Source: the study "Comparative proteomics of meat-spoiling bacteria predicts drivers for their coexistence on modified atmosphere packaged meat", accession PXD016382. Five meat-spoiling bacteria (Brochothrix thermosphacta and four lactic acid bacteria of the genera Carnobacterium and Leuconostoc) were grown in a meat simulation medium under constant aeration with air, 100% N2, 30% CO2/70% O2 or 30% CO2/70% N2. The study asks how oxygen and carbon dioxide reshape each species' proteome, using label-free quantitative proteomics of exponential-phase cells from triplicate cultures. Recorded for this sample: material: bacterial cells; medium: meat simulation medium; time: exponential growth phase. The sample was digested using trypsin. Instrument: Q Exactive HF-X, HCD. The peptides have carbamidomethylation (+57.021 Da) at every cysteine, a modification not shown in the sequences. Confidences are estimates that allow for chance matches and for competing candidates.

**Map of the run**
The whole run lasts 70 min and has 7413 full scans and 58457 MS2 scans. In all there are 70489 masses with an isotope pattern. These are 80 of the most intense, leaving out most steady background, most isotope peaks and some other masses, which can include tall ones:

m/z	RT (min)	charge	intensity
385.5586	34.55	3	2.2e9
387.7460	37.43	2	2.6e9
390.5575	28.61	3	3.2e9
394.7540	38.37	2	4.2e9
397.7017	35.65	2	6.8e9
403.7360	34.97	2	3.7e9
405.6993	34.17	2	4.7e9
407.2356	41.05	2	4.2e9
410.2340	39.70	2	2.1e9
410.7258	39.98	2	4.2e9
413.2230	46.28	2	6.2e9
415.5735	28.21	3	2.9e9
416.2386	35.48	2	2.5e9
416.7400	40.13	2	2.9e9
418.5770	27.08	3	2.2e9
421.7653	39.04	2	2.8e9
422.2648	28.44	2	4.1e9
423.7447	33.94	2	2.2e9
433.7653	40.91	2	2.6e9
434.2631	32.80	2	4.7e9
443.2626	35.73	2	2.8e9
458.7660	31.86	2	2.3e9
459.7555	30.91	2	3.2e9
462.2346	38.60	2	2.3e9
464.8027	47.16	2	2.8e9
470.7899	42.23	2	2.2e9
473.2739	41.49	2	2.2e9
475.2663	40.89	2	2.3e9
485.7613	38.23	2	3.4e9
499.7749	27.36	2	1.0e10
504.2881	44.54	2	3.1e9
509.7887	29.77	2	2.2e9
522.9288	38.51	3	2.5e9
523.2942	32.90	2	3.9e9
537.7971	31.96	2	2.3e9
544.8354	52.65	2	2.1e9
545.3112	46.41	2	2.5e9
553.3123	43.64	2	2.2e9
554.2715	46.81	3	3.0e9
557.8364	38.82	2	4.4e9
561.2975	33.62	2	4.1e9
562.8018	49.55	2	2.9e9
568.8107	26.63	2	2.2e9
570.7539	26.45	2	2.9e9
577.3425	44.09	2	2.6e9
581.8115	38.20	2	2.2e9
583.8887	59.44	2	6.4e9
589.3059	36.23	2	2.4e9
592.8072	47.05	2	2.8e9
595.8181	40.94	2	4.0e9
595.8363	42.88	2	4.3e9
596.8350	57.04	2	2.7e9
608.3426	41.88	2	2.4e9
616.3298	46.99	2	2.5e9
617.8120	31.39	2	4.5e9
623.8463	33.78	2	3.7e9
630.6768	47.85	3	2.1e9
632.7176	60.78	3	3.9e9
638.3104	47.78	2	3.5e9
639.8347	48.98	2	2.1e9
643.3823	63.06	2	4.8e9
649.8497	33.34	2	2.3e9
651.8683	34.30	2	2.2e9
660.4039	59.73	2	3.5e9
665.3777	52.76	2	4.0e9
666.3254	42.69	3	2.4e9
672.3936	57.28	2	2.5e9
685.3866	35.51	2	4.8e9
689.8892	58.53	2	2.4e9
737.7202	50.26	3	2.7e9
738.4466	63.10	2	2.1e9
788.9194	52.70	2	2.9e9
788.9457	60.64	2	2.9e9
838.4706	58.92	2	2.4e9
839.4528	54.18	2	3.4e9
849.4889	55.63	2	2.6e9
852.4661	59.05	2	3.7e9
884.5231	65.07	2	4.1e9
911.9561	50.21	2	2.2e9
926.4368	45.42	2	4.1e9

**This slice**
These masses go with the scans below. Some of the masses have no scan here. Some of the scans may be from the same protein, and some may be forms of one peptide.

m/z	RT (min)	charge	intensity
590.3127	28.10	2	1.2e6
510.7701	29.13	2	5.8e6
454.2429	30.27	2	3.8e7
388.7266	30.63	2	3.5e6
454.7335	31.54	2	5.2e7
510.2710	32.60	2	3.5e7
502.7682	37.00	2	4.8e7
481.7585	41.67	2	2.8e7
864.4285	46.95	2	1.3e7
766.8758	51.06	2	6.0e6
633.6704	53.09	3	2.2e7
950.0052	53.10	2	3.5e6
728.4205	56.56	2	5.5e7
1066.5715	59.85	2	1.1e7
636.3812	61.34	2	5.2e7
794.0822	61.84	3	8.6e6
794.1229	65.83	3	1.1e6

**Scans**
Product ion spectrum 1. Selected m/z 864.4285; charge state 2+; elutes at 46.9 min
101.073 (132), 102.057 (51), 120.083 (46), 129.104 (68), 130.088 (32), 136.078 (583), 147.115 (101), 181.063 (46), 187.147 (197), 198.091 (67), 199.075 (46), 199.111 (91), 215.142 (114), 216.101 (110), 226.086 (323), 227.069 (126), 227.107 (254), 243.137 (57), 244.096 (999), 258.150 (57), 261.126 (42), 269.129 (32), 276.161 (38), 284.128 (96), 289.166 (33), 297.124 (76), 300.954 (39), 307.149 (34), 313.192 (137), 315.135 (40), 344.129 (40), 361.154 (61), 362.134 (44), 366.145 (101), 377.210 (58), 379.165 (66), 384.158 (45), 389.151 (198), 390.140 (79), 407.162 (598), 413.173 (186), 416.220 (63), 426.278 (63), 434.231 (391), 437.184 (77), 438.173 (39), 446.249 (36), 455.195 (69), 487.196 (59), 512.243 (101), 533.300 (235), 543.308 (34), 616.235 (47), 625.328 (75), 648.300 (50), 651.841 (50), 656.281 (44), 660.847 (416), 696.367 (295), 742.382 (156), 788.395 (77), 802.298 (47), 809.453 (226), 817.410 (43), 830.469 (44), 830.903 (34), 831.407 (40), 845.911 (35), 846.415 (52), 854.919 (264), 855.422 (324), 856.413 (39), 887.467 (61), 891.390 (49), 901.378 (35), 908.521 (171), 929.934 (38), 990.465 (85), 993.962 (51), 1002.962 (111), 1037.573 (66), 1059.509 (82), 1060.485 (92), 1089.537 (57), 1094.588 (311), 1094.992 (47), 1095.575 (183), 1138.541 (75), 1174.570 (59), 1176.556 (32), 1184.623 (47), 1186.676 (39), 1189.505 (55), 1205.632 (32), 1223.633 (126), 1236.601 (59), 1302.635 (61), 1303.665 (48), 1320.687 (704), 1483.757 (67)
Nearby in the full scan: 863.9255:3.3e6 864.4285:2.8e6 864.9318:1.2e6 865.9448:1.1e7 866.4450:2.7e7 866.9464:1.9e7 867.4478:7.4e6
Sequences that fit:
- QDYPEGEVLYVGTEK with an M+1 precursor: 0.90
Fragment annotation:
244.10: b2
1320.69: y12
407.16: b3
136.08: immonium Y
660.85: y12++
434.23: y4
855.42: parent-H2O++ M+1
226.09: b2-H2O
1094.59: y10
696.37: y6
854.92: parent-H2O++
227.11: internal PE
533.30: y5
809.45: y7
389.15: b3-H2O
413.17: internal PEGE
908.52: y8
742.38: y13++
101.07: a1
227.07: b2-NH3
1223.63: y11
216.10: a2
147.12: y1
512.24: internal PEGEV
284.13: internal PEG
199.11: internal PE-CO
625.33: internal PEGEVL
129.10: y1-H2O
1483.76: y13
379.17: a3
1037.57: y9
416.22: y4-H2O
377.21: y3
258.15: y2-H2O
102.06: immonium E
651.84: y12-H2O++
1303.67: y12-NH3
616.24: b5-NH3
802.30: b7-NH3
261.13: internal YP
276.16: y2
446.25: y8-NH3++
901.38: b8-NH3
1205.63: y11-H2O
130.09: y1-NH3

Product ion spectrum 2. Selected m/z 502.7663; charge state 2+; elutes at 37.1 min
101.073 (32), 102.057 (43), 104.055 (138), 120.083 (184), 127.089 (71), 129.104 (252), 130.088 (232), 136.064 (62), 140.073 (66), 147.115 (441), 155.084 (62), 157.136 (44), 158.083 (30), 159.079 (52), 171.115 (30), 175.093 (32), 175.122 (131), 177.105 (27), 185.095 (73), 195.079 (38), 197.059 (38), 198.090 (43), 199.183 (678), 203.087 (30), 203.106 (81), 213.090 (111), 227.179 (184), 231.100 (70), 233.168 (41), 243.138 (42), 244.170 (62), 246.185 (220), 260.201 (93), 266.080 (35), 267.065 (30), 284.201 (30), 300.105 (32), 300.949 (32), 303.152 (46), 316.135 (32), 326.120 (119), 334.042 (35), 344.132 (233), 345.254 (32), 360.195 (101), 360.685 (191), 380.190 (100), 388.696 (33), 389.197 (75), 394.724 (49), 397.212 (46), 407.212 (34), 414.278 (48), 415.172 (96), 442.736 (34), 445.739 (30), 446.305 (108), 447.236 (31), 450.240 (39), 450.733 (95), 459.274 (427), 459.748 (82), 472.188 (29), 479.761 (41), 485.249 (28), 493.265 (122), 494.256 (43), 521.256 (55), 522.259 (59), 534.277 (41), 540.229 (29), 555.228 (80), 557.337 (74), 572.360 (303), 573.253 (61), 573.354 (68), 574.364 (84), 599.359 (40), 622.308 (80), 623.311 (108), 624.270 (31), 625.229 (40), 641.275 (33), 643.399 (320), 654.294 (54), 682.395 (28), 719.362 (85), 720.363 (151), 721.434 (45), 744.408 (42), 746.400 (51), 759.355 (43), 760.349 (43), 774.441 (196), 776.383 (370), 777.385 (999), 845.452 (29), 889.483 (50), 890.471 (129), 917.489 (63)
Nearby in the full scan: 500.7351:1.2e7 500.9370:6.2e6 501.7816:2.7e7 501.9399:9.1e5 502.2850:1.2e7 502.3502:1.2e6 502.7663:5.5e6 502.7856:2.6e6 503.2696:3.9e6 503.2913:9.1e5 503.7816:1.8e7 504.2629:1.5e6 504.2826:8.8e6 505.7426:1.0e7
Sequences that fit:
- ETMAIVNAR: 0.90
Fragment annotation:
459.27: y4
643.40: y6
572.36: y5
344.13: b3-H2O
774.44: y7
104.06: immonium M
175.12: y1
213.09: b2-H2O
415.17: b4-H2O
203.11: a2
231.10: b2
102.06: a1
494.26: parent-NH3++
Probably co-isolated: LLGPTNTMR, charge 2, m/z 501.78; its peaks: b2 227.18, b3 284.20, y3 407.21, y4 521.26, y5 622.31, y6 719.36, y7 776.38

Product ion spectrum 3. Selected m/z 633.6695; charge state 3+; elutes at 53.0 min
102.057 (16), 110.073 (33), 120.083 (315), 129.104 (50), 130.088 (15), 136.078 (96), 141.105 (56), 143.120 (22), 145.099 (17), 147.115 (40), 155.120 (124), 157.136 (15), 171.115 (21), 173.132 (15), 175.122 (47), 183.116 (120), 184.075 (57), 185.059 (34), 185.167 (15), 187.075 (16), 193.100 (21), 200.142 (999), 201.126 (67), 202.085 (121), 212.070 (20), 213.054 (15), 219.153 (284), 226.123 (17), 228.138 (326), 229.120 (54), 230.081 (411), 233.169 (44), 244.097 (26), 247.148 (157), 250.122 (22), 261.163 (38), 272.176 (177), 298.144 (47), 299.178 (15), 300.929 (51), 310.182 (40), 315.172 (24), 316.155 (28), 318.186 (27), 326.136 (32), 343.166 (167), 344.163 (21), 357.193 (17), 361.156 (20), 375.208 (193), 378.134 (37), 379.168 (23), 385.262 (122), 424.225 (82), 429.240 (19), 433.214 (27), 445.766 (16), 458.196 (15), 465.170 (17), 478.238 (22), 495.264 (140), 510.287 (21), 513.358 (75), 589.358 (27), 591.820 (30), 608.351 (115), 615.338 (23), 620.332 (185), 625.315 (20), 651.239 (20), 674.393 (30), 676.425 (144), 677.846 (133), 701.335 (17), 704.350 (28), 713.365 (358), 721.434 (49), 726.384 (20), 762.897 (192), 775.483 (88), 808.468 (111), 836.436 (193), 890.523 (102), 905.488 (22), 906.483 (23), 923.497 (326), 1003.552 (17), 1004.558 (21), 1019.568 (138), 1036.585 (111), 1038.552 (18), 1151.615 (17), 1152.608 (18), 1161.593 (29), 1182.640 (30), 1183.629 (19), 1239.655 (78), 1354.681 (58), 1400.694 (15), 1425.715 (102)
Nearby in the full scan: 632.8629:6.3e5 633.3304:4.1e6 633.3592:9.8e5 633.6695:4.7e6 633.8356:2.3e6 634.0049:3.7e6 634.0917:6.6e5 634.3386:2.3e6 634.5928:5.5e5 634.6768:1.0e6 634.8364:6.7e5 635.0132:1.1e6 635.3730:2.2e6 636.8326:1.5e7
Sequences that fit:
- NIFVADGYEDVYKLPR: 0.99
Fragment annotation:
200.14: a2
713.37: y12++
228.14: b2
120.08: immonium F
219.15: internal FV-CO
836.44: y14++
375.21: b3
762.90: y13++
620.33: y10++
272.18: y2
247.15: internal FV
676.43: y5
1019.57: y8
677.85: y11++
385.26: y3
1425.72: y12
890.52: y7
136.08: immonium Y
1239.66: y10
513.36: y4
1354.68: y11
175.12: y1
233.17: internal IF-CO
261.16: internal IF
1182.64: y9
591.82: y9++
318.19: internal FVA
433.21: internal FVAD
244.10: internal ADG
143.12: internal VA-CO
510.29: y8++
171.12: internal VA
357.19: b3-H2O
465.17: internal DGYE
445.77: y7++
187.08: internal AD
102.06: immonium E
Probably co-isolated: NDIDSLLANYK, charge 2, m/z 633.33; its peaks: y1 147.12, b2 230.08, y2 310.18, b3 343.17, y3 424.23, b4 458.20, y4 495.26, y5 608.35, y6 721.43, y7 808.47, y8 923.50, y9 1036.59, y10 1151.62

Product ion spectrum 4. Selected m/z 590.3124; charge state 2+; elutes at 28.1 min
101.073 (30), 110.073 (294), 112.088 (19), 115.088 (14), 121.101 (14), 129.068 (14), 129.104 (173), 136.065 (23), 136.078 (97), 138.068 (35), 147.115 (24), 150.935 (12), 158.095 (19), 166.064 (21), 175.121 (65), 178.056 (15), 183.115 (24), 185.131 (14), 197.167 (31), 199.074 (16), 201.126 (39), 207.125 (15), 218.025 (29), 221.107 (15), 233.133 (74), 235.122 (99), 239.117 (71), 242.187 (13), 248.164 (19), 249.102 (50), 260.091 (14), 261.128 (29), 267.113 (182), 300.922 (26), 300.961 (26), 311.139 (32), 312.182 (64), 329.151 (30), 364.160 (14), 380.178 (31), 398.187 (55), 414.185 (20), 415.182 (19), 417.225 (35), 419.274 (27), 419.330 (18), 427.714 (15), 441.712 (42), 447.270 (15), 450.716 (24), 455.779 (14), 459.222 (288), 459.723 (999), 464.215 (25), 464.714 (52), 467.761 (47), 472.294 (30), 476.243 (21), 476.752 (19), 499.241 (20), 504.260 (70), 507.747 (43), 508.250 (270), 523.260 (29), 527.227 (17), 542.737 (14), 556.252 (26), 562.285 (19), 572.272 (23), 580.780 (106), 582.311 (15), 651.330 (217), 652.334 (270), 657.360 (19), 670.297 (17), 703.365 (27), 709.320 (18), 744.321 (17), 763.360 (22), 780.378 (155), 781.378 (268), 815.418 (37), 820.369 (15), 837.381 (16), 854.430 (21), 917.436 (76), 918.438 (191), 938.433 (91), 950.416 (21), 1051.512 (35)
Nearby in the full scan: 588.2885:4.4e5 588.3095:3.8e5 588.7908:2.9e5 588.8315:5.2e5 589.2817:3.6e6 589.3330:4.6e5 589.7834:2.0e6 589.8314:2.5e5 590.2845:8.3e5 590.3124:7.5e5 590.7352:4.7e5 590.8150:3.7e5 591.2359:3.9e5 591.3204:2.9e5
Sequences that fit:
- KITQADGW(diox)TK: 0.40
- something else: 0.60
Fragment annotation:
508.25: b9-H2O++
129.10: y1-H2O
938.43: y8
1051.51: y9
101.07: immonium Q
523.26: y4
147.12: y1
248.16: y2
657.36: b6
709.32: y6
837.38: y7
820.37: y7-NH3
242.19: b2

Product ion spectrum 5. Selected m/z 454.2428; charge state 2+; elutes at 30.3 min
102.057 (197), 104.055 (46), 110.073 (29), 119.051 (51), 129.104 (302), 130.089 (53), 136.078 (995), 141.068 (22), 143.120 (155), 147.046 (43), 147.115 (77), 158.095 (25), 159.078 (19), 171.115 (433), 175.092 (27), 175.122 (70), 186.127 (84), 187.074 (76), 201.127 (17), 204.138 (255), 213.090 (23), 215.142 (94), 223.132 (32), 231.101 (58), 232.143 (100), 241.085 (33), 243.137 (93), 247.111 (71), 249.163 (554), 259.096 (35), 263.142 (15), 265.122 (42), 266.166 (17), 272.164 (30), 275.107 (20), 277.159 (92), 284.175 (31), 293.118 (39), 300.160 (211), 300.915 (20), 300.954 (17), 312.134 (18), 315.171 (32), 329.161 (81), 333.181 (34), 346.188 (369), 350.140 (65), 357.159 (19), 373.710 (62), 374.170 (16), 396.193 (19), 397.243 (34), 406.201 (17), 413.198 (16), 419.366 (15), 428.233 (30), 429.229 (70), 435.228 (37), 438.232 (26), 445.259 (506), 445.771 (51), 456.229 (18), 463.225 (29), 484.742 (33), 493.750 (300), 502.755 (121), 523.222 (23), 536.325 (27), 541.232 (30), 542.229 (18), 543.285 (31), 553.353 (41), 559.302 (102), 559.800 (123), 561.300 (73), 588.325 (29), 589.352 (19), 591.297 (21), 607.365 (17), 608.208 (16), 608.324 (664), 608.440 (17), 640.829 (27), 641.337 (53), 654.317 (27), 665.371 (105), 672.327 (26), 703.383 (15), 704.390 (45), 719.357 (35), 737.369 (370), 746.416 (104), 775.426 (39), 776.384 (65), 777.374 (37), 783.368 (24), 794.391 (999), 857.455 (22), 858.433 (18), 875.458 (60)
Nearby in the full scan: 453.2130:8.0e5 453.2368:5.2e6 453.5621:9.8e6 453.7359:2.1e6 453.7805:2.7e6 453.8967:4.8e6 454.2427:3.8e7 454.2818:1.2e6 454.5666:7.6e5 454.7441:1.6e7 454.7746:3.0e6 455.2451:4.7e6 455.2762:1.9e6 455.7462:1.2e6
Sequences that fit:
- LGEYVNGR: 0.99
Fragment annotation:
794.39: y7
136.08: immonium Y
608.32: y5
445.26: y4
171.12: b2
737.37: y6
346.19: y3
300.16: b3
102.06: immonium E
143.12: a2
232.14: y2
329.16: y3-NH3
187.07: internal GE
175.12: y1
350.14: internal GEY
776.38: y7-H2O
265.12: internal EY-CO
293.12: internal EY
435.23: a4
719.36: y6-H2O
223.13: y4++
272.16: a3
428.23: y4-NH3
463.23: b4
158.10: y1-NH3
591.30: y5-NH3
275.11: internal EY-H2O
159.08: internal GE-CO
263.14: internal YV

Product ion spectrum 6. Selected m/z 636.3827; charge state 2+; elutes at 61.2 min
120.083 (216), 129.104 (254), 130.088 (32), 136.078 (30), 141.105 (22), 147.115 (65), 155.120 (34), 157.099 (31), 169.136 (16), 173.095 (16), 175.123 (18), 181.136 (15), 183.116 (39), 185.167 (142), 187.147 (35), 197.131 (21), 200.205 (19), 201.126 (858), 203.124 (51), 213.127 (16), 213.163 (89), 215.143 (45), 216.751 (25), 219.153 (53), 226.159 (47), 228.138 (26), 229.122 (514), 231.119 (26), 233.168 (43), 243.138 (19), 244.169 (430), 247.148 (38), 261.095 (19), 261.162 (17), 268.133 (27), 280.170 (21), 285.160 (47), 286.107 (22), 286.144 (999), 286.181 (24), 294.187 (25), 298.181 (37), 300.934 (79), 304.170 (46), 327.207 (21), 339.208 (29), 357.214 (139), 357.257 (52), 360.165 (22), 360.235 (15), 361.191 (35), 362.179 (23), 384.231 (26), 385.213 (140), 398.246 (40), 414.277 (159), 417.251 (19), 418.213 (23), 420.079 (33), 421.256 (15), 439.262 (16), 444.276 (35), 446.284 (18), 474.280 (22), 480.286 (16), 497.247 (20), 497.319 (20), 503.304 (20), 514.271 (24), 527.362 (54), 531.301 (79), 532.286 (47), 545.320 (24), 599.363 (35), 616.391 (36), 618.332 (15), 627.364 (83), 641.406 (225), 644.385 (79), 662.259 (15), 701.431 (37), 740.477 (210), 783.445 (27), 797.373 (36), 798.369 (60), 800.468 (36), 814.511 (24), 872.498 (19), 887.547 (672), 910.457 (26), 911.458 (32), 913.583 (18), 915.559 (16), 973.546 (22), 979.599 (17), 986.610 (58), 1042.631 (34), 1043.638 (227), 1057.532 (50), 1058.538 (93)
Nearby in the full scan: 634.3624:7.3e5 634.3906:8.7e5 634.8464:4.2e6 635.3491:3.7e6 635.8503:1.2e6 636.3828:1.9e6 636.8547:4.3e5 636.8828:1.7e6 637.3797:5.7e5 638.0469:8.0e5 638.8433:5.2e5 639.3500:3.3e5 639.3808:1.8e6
Sequences that fit:
- DLGVFVNIGLPK: 0.99
Fragment annotation:
286.14: b3
201.13: a2
887.55: y8
229.12: b2
244.17: y2
129.10: y1-H2O
1043.64: y10
641.41: y6
120.08: immonium F
740.48: y7
414.28: y4
385.21: b4
147.12: y1
986.61: y9
527.36: y5
219.15: internal VF-CO
357.26: y3
226.16: y2-H2O
532.29: b5
285.16: internal NIG
304.17: internal GVF
398.25: internal NIGL
247.15: internal VF
444.28: y8++
361.19: internal FVN
130.09: y1-NH3
157.10: internal GV
268.13: b3-H2O
384.23: internal VNIG
228.14: internal NI
514.27: b5-H2O
474.28: internal FVNI
327.21: internal VNI
Probably co-isolated: VMEVLDLVNLK, charge 2, m/z 636.87; its peaks: b2 231.12, b3 360.17, y6 701.43, y7 814.51, y8 913.58, y9 1042.63

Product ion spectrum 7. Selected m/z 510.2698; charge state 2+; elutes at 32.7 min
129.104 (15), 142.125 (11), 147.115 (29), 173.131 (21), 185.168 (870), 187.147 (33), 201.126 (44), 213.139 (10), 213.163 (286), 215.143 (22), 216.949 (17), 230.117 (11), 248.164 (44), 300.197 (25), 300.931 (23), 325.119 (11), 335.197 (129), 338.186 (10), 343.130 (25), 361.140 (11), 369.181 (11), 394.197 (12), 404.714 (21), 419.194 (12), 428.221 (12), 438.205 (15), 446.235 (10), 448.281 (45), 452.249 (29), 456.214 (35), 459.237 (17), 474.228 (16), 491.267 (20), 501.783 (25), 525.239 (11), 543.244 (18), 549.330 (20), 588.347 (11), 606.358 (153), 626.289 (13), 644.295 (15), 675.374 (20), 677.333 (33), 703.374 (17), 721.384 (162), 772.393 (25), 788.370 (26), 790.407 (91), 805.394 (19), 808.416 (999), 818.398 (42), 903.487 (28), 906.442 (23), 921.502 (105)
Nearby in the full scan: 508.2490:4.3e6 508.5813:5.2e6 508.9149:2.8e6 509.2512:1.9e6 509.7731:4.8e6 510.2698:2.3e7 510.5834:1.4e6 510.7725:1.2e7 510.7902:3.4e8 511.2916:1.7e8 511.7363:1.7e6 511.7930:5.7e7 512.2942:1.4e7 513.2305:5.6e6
Sequences that fit:
- ITQADGWTK: 0.90
Fragment annotation:
248.16: y2
677.33: y6
187.15: a2
147.12: y1
788.37: y7-NH3
906.44: y8
215.14: b2
491.27: y4
805.39: y7
129.10: y1-H2O
394.20: y7-H2O++

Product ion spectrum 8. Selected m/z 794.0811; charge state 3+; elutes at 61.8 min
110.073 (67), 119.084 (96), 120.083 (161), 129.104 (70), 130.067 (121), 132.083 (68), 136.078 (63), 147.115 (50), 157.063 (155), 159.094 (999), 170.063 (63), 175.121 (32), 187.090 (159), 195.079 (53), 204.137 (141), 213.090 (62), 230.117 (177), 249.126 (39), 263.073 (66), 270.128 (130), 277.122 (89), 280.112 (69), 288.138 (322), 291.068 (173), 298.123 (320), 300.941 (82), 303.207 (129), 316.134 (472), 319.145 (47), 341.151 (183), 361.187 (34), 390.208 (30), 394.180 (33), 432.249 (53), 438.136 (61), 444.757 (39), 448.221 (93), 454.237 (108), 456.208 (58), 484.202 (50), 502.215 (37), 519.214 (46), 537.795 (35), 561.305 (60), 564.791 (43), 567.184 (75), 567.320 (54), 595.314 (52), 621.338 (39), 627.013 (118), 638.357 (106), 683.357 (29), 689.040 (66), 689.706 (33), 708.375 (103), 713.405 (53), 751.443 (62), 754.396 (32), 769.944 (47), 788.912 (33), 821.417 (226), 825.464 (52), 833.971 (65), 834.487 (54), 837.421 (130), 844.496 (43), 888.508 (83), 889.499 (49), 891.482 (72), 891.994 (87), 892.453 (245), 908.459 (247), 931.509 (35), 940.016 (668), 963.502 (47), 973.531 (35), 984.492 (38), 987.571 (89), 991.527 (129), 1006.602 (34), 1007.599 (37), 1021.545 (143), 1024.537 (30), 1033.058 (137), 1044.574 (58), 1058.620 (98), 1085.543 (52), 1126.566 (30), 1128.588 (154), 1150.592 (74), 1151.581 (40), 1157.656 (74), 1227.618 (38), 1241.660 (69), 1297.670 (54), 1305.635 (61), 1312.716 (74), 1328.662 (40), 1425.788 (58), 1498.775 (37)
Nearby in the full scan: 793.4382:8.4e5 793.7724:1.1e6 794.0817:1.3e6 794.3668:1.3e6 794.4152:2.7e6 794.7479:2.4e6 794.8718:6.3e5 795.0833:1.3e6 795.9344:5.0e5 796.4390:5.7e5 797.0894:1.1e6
Sequences that fit:
- EWWPDQILALHVAPEYEVGK: 0.99
Fragment annotation:
159.09: immonium W
940.02: y17++
316.13: b2
288.14: a2
298.12: b2-H2O
892.45: y8
821.42: y7
341.15: internal PDQ
1128.59: y10
204.14: y2
1033.06: y18++
303.21: y3
991.53: y9
627.01: y17+++
454.24: internal PDQI
638.36: internal PDQILA
1312.72: y12
891.48: y16++
129.10: y1-H2O
1241.66: y11
110.07: immonium H
689.04: y18+++
833.97: y15++
136.08: immonium Y
213.09: internal PD
1425.79: y13
567.32: internal PDQIL
432.25: y4
713.41: y13++
825.46: y15-NH3++
595.31: y5
484.20: b3-H2O
147.12: y1
769.94: y14++
519.21: internal PEYE
564.79: y10++
621.34: y11++
502.22: b3
931.51: y17-NH3++
1024.54: y18-NH3++

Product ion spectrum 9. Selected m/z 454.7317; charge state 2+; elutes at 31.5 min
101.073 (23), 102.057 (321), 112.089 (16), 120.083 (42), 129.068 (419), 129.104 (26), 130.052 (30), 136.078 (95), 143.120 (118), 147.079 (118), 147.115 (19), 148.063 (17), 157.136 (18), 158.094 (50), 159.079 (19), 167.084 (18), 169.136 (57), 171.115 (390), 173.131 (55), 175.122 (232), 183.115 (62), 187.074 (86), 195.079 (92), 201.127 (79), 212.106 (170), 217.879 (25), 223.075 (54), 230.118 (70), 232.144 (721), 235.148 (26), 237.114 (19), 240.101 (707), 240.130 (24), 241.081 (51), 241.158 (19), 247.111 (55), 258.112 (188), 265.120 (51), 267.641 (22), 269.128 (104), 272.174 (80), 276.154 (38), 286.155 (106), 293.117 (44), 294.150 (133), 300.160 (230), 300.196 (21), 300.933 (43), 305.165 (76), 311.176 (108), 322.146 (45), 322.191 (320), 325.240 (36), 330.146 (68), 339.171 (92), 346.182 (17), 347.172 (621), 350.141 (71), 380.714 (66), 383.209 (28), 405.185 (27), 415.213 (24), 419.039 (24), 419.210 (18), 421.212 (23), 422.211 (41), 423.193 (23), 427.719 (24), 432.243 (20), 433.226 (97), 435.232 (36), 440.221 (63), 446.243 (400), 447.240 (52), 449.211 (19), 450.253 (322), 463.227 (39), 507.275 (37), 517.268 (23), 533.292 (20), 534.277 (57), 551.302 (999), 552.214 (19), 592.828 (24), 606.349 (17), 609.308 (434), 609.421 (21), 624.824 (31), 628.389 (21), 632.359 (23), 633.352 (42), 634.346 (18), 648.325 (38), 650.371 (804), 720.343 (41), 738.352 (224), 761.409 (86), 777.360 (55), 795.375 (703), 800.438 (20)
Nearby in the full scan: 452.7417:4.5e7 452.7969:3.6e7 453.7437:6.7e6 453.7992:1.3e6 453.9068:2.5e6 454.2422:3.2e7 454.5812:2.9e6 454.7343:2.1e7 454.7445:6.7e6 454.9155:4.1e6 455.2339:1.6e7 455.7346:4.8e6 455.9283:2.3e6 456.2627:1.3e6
Compared with scan 5, the neutral mass is about 0.98 Da heavier. Recurring here: scan 5's b2, b3, b4, y1 and y2. Shifted by that mass: scan 5's y3 to 347.17, y4 to 446.24, y5 to 609.31, y6 to 738.35, y7 to 795.38.
Sequences that fit:
- LGEYVN(deam)GR: 0.99
Fragment annotation:
232.14: y2
795.38: y7
347.17: y3
609.31: y5
446.24: y4
171.12: b2
102.06: immonium E
175.12: y1
300.16: b3
738.35: y6
143.12: a2
136.08: immonium Y
350.14: internal GEY
330.15: y3-NH3
777.36: y7-H2O
158.09: y1-NH3
720.34: y6-H2O
463.23: b4
435.23: a4
449.21: internal GEYV
112.09: immonium R-NH3

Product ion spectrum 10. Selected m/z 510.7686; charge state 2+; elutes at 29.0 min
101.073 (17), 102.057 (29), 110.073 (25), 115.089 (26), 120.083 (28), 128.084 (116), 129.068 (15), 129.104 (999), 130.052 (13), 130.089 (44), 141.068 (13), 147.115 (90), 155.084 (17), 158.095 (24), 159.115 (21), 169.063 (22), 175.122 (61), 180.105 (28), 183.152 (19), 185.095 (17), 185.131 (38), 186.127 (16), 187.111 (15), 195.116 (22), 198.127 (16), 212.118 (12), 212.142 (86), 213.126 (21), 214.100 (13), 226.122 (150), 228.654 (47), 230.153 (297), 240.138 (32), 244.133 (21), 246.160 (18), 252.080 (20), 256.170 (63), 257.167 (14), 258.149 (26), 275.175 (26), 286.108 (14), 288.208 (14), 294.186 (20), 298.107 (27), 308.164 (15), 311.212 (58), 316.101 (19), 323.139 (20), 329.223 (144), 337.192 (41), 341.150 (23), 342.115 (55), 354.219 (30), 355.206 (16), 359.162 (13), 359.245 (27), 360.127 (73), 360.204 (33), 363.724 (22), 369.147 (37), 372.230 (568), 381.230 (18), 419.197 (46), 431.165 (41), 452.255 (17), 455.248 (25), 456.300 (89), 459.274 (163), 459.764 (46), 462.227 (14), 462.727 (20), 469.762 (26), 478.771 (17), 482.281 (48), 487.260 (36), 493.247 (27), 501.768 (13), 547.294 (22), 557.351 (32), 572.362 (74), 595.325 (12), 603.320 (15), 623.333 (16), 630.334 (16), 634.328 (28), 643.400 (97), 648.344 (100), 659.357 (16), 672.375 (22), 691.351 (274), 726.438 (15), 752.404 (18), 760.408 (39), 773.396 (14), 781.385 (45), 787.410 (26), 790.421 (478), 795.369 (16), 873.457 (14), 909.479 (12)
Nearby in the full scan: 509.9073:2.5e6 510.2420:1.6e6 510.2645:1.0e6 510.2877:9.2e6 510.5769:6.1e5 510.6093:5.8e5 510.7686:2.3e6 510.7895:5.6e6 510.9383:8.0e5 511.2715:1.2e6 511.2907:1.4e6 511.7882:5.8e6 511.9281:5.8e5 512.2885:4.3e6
Against scan 2, this peptide measures about 16.00 Da heavier. Shared peaks include scan 2's y1, y4, y5 and y6.
Sequences that fit:
- ETM(ox)AIVNAR: 0.99
Fragment annotation:
459.27: y4
643.40: y6
572.36: y5
360.13: b3-H2O
175.12: y1
431.17: b4-H2O
360.20: y3
102.06: a1
158.10: y1-NH3
246.16: y2
478.77: parent-CH4SO++
726.44: y7-CH4SO
501.77: parent-H2O++
Probably co-isolated: TKVGFDPQK, charge 2, m/z 510.29; its peaks: y1 147.12, b2 230.15, y2 275.18, b3 329.22, y3 372.23, y4 487.26, y5 634.33, b6 648.34, y6 691.35, y7 790.42, b8 873.46

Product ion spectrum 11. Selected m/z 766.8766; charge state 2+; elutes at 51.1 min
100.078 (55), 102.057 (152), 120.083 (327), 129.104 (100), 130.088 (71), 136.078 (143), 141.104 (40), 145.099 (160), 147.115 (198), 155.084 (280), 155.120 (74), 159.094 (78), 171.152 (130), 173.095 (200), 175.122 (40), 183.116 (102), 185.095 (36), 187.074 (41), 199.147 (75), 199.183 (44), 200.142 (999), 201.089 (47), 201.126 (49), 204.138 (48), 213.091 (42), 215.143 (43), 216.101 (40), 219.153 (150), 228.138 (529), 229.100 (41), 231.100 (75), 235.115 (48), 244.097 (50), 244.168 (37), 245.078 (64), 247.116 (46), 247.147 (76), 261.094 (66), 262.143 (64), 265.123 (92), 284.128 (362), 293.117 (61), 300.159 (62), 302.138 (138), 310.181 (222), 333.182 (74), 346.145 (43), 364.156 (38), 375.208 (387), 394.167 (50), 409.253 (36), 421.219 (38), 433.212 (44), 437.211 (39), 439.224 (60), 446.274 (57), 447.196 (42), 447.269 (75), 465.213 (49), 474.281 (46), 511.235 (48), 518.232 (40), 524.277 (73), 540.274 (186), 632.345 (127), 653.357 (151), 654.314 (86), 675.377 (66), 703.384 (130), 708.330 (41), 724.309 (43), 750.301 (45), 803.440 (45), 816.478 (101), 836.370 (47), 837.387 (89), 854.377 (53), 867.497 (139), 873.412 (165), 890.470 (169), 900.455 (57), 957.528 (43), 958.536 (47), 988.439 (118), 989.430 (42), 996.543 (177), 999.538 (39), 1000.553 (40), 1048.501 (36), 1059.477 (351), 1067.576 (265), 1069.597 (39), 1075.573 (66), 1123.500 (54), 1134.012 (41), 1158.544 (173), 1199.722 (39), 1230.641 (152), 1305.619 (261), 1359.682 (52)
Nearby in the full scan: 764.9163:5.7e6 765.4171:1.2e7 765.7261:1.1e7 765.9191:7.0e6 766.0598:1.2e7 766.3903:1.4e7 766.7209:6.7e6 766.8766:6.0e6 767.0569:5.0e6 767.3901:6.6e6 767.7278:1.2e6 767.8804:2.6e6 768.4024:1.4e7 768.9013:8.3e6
Relative to scan 3, the neutral mass is about 366.25 Da lighter. Shared peaks include that scan's b2 and b3. Shifted by that mass, divided by the ion's charge: scan 3's y4 to 147.12 (y1 here), y5 to 310.18 (y2 here), y7 to 524.28 (y4 here), y10 to 873.41 (y7 here), y10++ to 437.21 (y7++ here).
Sequences that fit:
- NIFVADGYEDVYK: 0.99
Fragment annotation:
200.14: a2
228.14: b2
375.21: b3
1059.48: y9
120.08: immonium F
1305.62: y11
310.18: y2
147.12: y1
1158.54: y10
873.41: y7
102.06: immonium E
136.08: immonium Y
988.44: y8
129.10: y1-H2O
524.28: y4
130.09: y1-NH3
244.10: internal ADG
474.28: b4
433.21: internal FVAD
437.21: y7++
409.25: y3
Probably co-isolated: EDVPHFEPLNNLSQTQLADK, charge 3, m/z 765.73; its peaks: b2 245.08, y2 262.14, y3 333.18, y6 675.38, y7 803.44, b7 854.38, y8 890.47

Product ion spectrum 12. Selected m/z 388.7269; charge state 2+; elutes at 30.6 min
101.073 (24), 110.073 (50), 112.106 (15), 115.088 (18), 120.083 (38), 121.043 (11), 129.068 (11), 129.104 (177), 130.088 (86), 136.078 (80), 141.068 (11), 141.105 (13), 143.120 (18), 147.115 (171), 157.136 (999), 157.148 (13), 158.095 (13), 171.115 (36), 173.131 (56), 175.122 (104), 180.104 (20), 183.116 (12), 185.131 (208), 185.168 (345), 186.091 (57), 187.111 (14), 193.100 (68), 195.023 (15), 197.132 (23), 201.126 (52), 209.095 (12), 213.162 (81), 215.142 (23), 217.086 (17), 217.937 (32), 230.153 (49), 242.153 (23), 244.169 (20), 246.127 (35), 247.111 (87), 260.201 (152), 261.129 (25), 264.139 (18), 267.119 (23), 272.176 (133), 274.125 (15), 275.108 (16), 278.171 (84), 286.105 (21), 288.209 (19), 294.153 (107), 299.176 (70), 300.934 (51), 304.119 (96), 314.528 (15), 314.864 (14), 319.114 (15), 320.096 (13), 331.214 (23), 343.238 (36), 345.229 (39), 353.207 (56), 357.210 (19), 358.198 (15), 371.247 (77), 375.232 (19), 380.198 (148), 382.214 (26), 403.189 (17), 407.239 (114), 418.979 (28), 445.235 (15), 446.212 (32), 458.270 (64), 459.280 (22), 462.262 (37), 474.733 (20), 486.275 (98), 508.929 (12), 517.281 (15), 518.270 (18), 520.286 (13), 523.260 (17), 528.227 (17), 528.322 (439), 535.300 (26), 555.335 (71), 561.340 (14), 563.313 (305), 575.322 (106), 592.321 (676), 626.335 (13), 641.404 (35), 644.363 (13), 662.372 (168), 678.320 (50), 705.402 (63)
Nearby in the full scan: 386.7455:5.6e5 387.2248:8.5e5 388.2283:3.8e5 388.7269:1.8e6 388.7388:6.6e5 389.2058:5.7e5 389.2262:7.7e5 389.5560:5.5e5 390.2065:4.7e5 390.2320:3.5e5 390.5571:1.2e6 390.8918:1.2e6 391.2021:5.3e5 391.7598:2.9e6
Sequences that fit:
- ALGQLM(ox)K: 0.99
Fragment annotation:
157.14: a2
592.32: y5
528.32: y5-CH4SO
185.13: b2
129.10: y1-H2O
147.12: y1
407.24: y3
294.15: y2
130.09: y1-NH3
299.18: internal LGQ
705.40: y6
353.21: y6++
230.15: y2-CH4SO
343.24: y3-CH4SO
641.40: y6-CH4SO
446.21: internal GQLM(ox)
535.30: y4
101.07: immonium Q
242.15: b3
518.27: y4-NH3

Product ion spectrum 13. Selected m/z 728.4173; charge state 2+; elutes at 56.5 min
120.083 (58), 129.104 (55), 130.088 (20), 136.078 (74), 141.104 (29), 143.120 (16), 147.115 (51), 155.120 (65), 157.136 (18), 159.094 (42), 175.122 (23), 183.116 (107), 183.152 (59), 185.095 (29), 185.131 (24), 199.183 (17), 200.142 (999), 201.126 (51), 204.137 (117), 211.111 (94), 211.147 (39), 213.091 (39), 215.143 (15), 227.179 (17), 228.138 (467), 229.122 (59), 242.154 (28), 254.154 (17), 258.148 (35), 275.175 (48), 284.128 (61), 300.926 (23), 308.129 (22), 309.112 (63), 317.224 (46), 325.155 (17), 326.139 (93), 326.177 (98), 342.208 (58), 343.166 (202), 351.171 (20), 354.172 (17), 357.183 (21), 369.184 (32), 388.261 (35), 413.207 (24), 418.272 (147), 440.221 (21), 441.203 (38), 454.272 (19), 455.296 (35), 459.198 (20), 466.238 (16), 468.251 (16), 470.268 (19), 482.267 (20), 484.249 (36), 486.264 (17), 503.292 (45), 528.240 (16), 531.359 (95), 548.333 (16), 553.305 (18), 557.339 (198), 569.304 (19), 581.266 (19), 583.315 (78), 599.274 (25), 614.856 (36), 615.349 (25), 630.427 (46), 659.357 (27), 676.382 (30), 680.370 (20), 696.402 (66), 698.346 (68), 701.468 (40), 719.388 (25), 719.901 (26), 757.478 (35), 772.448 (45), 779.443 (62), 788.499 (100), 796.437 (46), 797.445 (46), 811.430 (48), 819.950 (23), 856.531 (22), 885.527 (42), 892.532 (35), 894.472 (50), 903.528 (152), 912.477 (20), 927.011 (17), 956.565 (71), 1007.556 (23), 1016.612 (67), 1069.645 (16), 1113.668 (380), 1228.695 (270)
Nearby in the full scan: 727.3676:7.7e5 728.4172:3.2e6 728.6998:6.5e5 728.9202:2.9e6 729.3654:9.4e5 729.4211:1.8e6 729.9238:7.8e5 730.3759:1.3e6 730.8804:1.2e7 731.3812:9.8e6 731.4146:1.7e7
Sequences that fit:
- NIDPLDSAVITIGK: 0.99
Fragment annotation:
200.14: a2
228.14: b2
1113.67: y11
1228.70: y12
343.17: b3
557.34: y11++
903.53: y9
418.27: y4
204.14: y2
788.50: y8
326.18: internal IDP
531.36: y5
211.11: b2-NH3
326.14: b3-NH3
583.32: internal PLDSAV
1016.61: y10
183.15: internal PL-CO
229.12: internal ID
129.10: y1-H2O
201.13: internal ID-CO
147.12: y1
317.22: y3
630.43: y6
701.47: y7
211.15: internal PL
213.09: internal DP
441.20: internal DPLD
484.25: internal PLDSA
614.86: y12++
258.15: internal SAV
185.10: internal DP-CO
719.90: parent-NH3++
413.21: internal PLDS
440.22: b4
130.09: y1-NH3
553.31: b5
325.16: b3-H2O
548.33: y11-H2O++
215.14: internal IT

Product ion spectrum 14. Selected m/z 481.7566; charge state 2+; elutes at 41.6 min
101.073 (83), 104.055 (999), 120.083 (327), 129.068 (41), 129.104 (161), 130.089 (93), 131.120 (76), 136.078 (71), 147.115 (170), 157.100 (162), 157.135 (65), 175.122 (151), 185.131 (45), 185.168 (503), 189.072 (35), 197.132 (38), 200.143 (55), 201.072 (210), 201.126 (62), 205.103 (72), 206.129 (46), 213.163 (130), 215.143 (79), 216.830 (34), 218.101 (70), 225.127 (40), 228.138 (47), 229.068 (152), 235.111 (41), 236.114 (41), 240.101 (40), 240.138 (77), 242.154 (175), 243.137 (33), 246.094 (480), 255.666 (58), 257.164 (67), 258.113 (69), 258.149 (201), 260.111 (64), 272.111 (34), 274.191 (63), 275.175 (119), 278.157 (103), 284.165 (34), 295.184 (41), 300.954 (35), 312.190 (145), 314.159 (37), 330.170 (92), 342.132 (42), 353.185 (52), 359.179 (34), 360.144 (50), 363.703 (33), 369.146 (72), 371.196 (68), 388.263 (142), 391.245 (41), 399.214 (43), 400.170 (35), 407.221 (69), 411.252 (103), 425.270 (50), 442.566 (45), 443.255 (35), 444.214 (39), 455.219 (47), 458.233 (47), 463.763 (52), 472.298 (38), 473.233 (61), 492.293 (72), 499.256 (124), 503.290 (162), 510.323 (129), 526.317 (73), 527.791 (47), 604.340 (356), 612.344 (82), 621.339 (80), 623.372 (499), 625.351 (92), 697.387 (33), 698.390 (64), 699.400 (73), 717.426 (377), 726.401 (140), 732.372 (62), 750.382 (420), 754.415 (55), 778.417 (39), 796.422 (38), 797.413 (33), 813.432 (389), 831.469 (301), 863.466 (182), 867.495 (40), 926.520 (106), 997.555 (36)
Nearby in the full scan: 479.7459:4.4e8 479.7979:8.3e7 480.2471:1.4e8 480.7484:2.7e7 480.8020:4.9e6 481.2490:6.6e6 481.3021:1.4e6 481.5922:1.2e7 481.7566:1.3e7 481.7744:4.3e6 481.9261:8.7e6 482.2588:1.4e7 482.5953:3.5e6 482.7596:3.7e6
Sequences that fit:
- MNLTDLQK: 0.90
Fragment annotation:
104.06: immonium M
246.09: b2
717.43: y6
604.34: y5
831.47: y7
258.15: y2-NH3
147.12: y1
503.29: y4
129.10: y1-H2O
229.07: b2-NH3
388.26: y3
275.18: y2
130.09: y1-NH3
330.17: internal LTD
101.07: immonium Q
218.10: a2
257.16: y2-H2O
458.23: internal TDLQ
444.21: internal NLTD
443.26: internal LTDL
359.18: b3
Probably co-isolated: VGTMGALSTDVHVR, charge 3, m/z 481.59; its peaks: b2 157.10, y1 175.12, y2 274.19, y3 411.25, y4 510.32, y5 625.35, y6 726.40, y7 813.43, y8 926.52, y9 997.56

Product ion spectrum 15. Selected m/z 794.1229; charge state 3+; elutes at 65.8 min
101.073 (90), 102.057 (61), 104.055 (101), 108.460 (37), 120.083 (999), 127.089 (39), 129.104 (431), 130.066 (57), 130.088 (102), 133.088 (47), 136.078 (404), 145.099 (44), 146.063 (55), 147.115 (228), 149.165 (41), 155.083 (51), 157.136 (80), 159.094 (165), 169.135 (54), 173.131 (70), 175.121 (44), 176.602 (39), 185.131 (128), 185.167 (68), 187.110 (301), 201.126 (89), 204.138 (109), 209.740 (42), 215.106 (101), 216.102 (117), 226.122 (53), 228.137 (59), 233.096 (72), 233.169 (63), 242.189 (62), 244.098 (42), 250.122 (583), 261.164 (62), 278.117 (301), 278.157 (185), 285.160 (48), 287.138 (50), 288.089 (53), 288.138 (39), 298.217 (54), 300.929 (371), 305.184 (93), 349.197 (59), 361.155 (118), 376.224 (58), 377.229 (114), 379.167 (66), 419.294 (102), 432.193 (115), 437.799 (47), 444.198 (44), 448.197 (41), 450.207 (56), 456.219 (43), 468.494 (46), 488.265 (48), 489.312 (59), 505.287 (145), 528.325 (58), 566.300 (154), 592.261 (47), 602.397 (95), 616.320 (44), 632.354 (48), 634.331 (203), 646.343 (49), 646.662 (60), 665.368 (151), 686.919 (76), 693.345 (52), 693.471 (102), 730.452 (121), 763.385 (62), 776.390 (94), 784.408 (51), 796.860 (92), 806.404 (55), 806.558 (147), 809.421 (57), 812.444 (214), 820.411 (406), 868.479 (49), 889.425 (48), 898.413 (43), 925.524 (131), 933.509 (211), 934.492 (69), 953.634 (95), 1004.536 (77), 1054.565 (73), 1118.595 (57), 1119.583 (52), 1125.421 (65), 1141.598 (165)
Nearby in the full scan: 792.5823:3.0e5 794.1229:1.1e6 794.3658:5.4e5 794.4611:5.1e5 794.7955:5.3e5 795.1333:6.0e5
Sequences that fit:
- IALKPGLLFANTSELFVNFTGK: 0.99
Fragment annotation:
120.08: immonium F
129.10: y1-H2O
187.11: y2-NH3
147.12: y1
812.44: y7
1141.60: y10
566.30: y5
665.37: y6
806.56: b8
925.52: y8
185.13: b2
204.14: y2
130.09: y1-NH3
693.47: b7
953.63: b9
305.18: y3
157.14: a2
1054.57: y9
102.06: immonium E
528.33: internal PGLLF
298.22: b3
287.14: internal ANT

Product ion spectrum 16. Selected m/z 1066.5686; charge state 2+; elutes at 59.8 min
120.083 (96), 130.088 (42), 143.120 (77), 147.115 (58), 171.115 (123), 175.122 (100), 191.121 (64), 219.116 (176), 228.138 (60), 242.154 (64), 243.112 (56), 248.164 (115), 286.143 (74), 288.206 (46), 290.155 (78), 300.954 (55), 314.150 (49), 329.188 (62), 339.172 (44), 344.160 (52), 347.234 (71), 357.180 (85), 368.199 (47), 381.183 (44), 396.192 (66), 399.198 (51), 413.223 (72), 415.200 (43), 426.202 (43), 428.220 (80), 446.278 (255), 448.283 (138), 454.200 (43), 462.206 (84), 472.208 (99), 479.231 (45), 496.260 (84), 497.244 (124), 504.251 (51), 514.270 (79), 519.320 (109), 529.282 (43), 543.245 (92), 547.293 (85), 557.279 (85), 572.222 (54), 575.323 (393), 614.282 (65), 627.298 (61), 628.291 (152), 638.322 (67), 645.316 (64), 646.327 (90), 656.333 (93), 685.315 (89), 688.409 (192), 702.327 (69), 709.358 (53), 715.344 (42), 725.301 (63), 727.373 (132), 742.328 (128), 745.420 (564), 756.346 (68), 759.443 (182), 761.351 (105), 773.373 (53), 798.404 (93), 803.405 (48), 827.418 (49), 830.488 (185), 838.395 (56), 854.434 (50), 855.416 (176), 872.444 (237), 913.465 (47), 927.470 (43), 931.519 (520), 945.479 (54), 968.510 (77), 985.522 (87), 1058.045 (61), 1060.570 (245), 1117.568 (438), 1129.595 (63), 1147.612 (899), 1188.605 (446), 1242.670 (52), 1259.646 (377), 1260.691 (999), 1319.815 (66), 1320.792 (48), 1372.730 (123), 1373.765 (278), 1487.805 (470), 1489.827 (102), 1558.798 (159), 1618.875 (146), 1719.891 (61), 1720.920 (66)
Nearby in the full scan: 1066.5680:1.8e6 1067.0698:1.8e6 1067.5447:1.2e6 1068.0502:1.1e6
Sequences that fit:
- VAAGNTMNIISETAAIEGTIR: 0.99
Fragment annotation:
1260.69: y12
1147.61: y11
931.52: y9
1487.81: y14
575.32: y5
1373.77: y13
446.28: y4
1060.57: y10
872.44: b9
688.41: y6
830.49: y8
759.44: y7
855.42: b9-NH3
628.29: b7-NH3
1618.88: y15
742.33: b8-NH3
497.24: b6-NH3
171.12: b2
175.12: y1
985.52: b10
496.26: b6-H2O
514.27: b6
143.12: a2
968.51: b10-NH3
413.22: b5
396.19: b5-NH3
242.15: b3
645.32: b7
1129.60: y11-H2O
1058.05: parent-NH3++
1719.89: y16
627.30: b7-H2O
228.14: internal NI
243.11: internal AGN
1242.67: y12-H2O
344.16: internal AGNT
854.43: b9-H2O
314.15: internal AAGN
288.21: y2

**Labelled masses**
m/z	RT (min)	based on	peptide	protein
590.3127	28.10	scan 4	KITQADGW(diox)TK (only a guess)	DNA-binding protein (A0A291BV87), if the peptide is right
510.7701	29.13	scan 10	ETM(ox)AIVNAR	N-acetyldiaminopimelate deacetylase (A0A1D2LED5)
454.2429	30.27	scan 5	LGEYVNGR	DNA-binding protein (A0A291BV87)
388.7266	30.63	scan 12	ALGQLM(ox)K	DNA-binding protein (A0A291BV87)
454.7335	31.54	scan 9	LGEYVN(deam)GR	DNA-binding protein (A0A291BV87)
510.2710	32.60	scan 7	ITQADGWTK	DNA-binding protein (A0A291BV87)
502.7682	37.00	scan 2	ETMAIVNAR	N-acetyldiaminopimelate deacetylase (A0A1D2LED5)
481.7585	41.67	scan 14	MNLTDLQK	N-acetyldiaminopimelate deacetylase (A0A1D2LED5)
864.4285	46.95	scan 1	QDYPEGEVLYVGTEK with an M+1 precursor	murG
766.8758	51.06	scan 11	NIFVADGYEDVYK	DNA-binding protein (A0A291BV87)
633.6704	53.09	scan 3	NIFVADGYEDVYKLPR	DNA-binding protein (A0A291BV87)
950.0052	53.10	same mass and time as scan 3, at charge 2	NIFVADGYEDVYKLPR	DNA-binding protein (A0A291BV87)
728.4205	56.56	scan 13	NIDPLDSAVITIGK	N-acetyldiaminopimelate deacetylase (A0A1D2LED5)
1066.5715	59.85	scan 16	VAAGNTMNIISETAAIEGTIR	N-acetyldiaminopimelate deacetylase (A0A1D2LED5)
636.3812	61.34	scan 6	DLGVFVNIGLPK	DNA-binding protein (A0A291BV87)
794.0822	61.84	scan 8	EWWPDQILALHVAPEYEVGK	N-acetyldiaminopimelate deacetylase (A0A1D2LED5)
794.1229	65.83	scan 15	IALKPGLLFANTSELFVNFTGK	N-acetyldiaminopimelate deacetylase (A0A1D2LED5)

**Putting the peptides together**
- Scans 2, 8, 10, 13, 14, 15 and 16: 6 peptides of N-acetyldiaminopimelate deacetylase (CNY62_08965, A0A1D2LED5). These scans cover residues 1-8, 144-185, 216-250 and 255-263 of its 374 residues.
- Scans 3, 5, 6, 7, 9, 11 and 12: 6 peptides of DNA-binding protein (BTBSAS_100025, A0A291BV87). These scans cover residues 25-40, 92-103, 199-206, 271-277 and 281-289 of its 308 residues. Scan 4 may belong here too.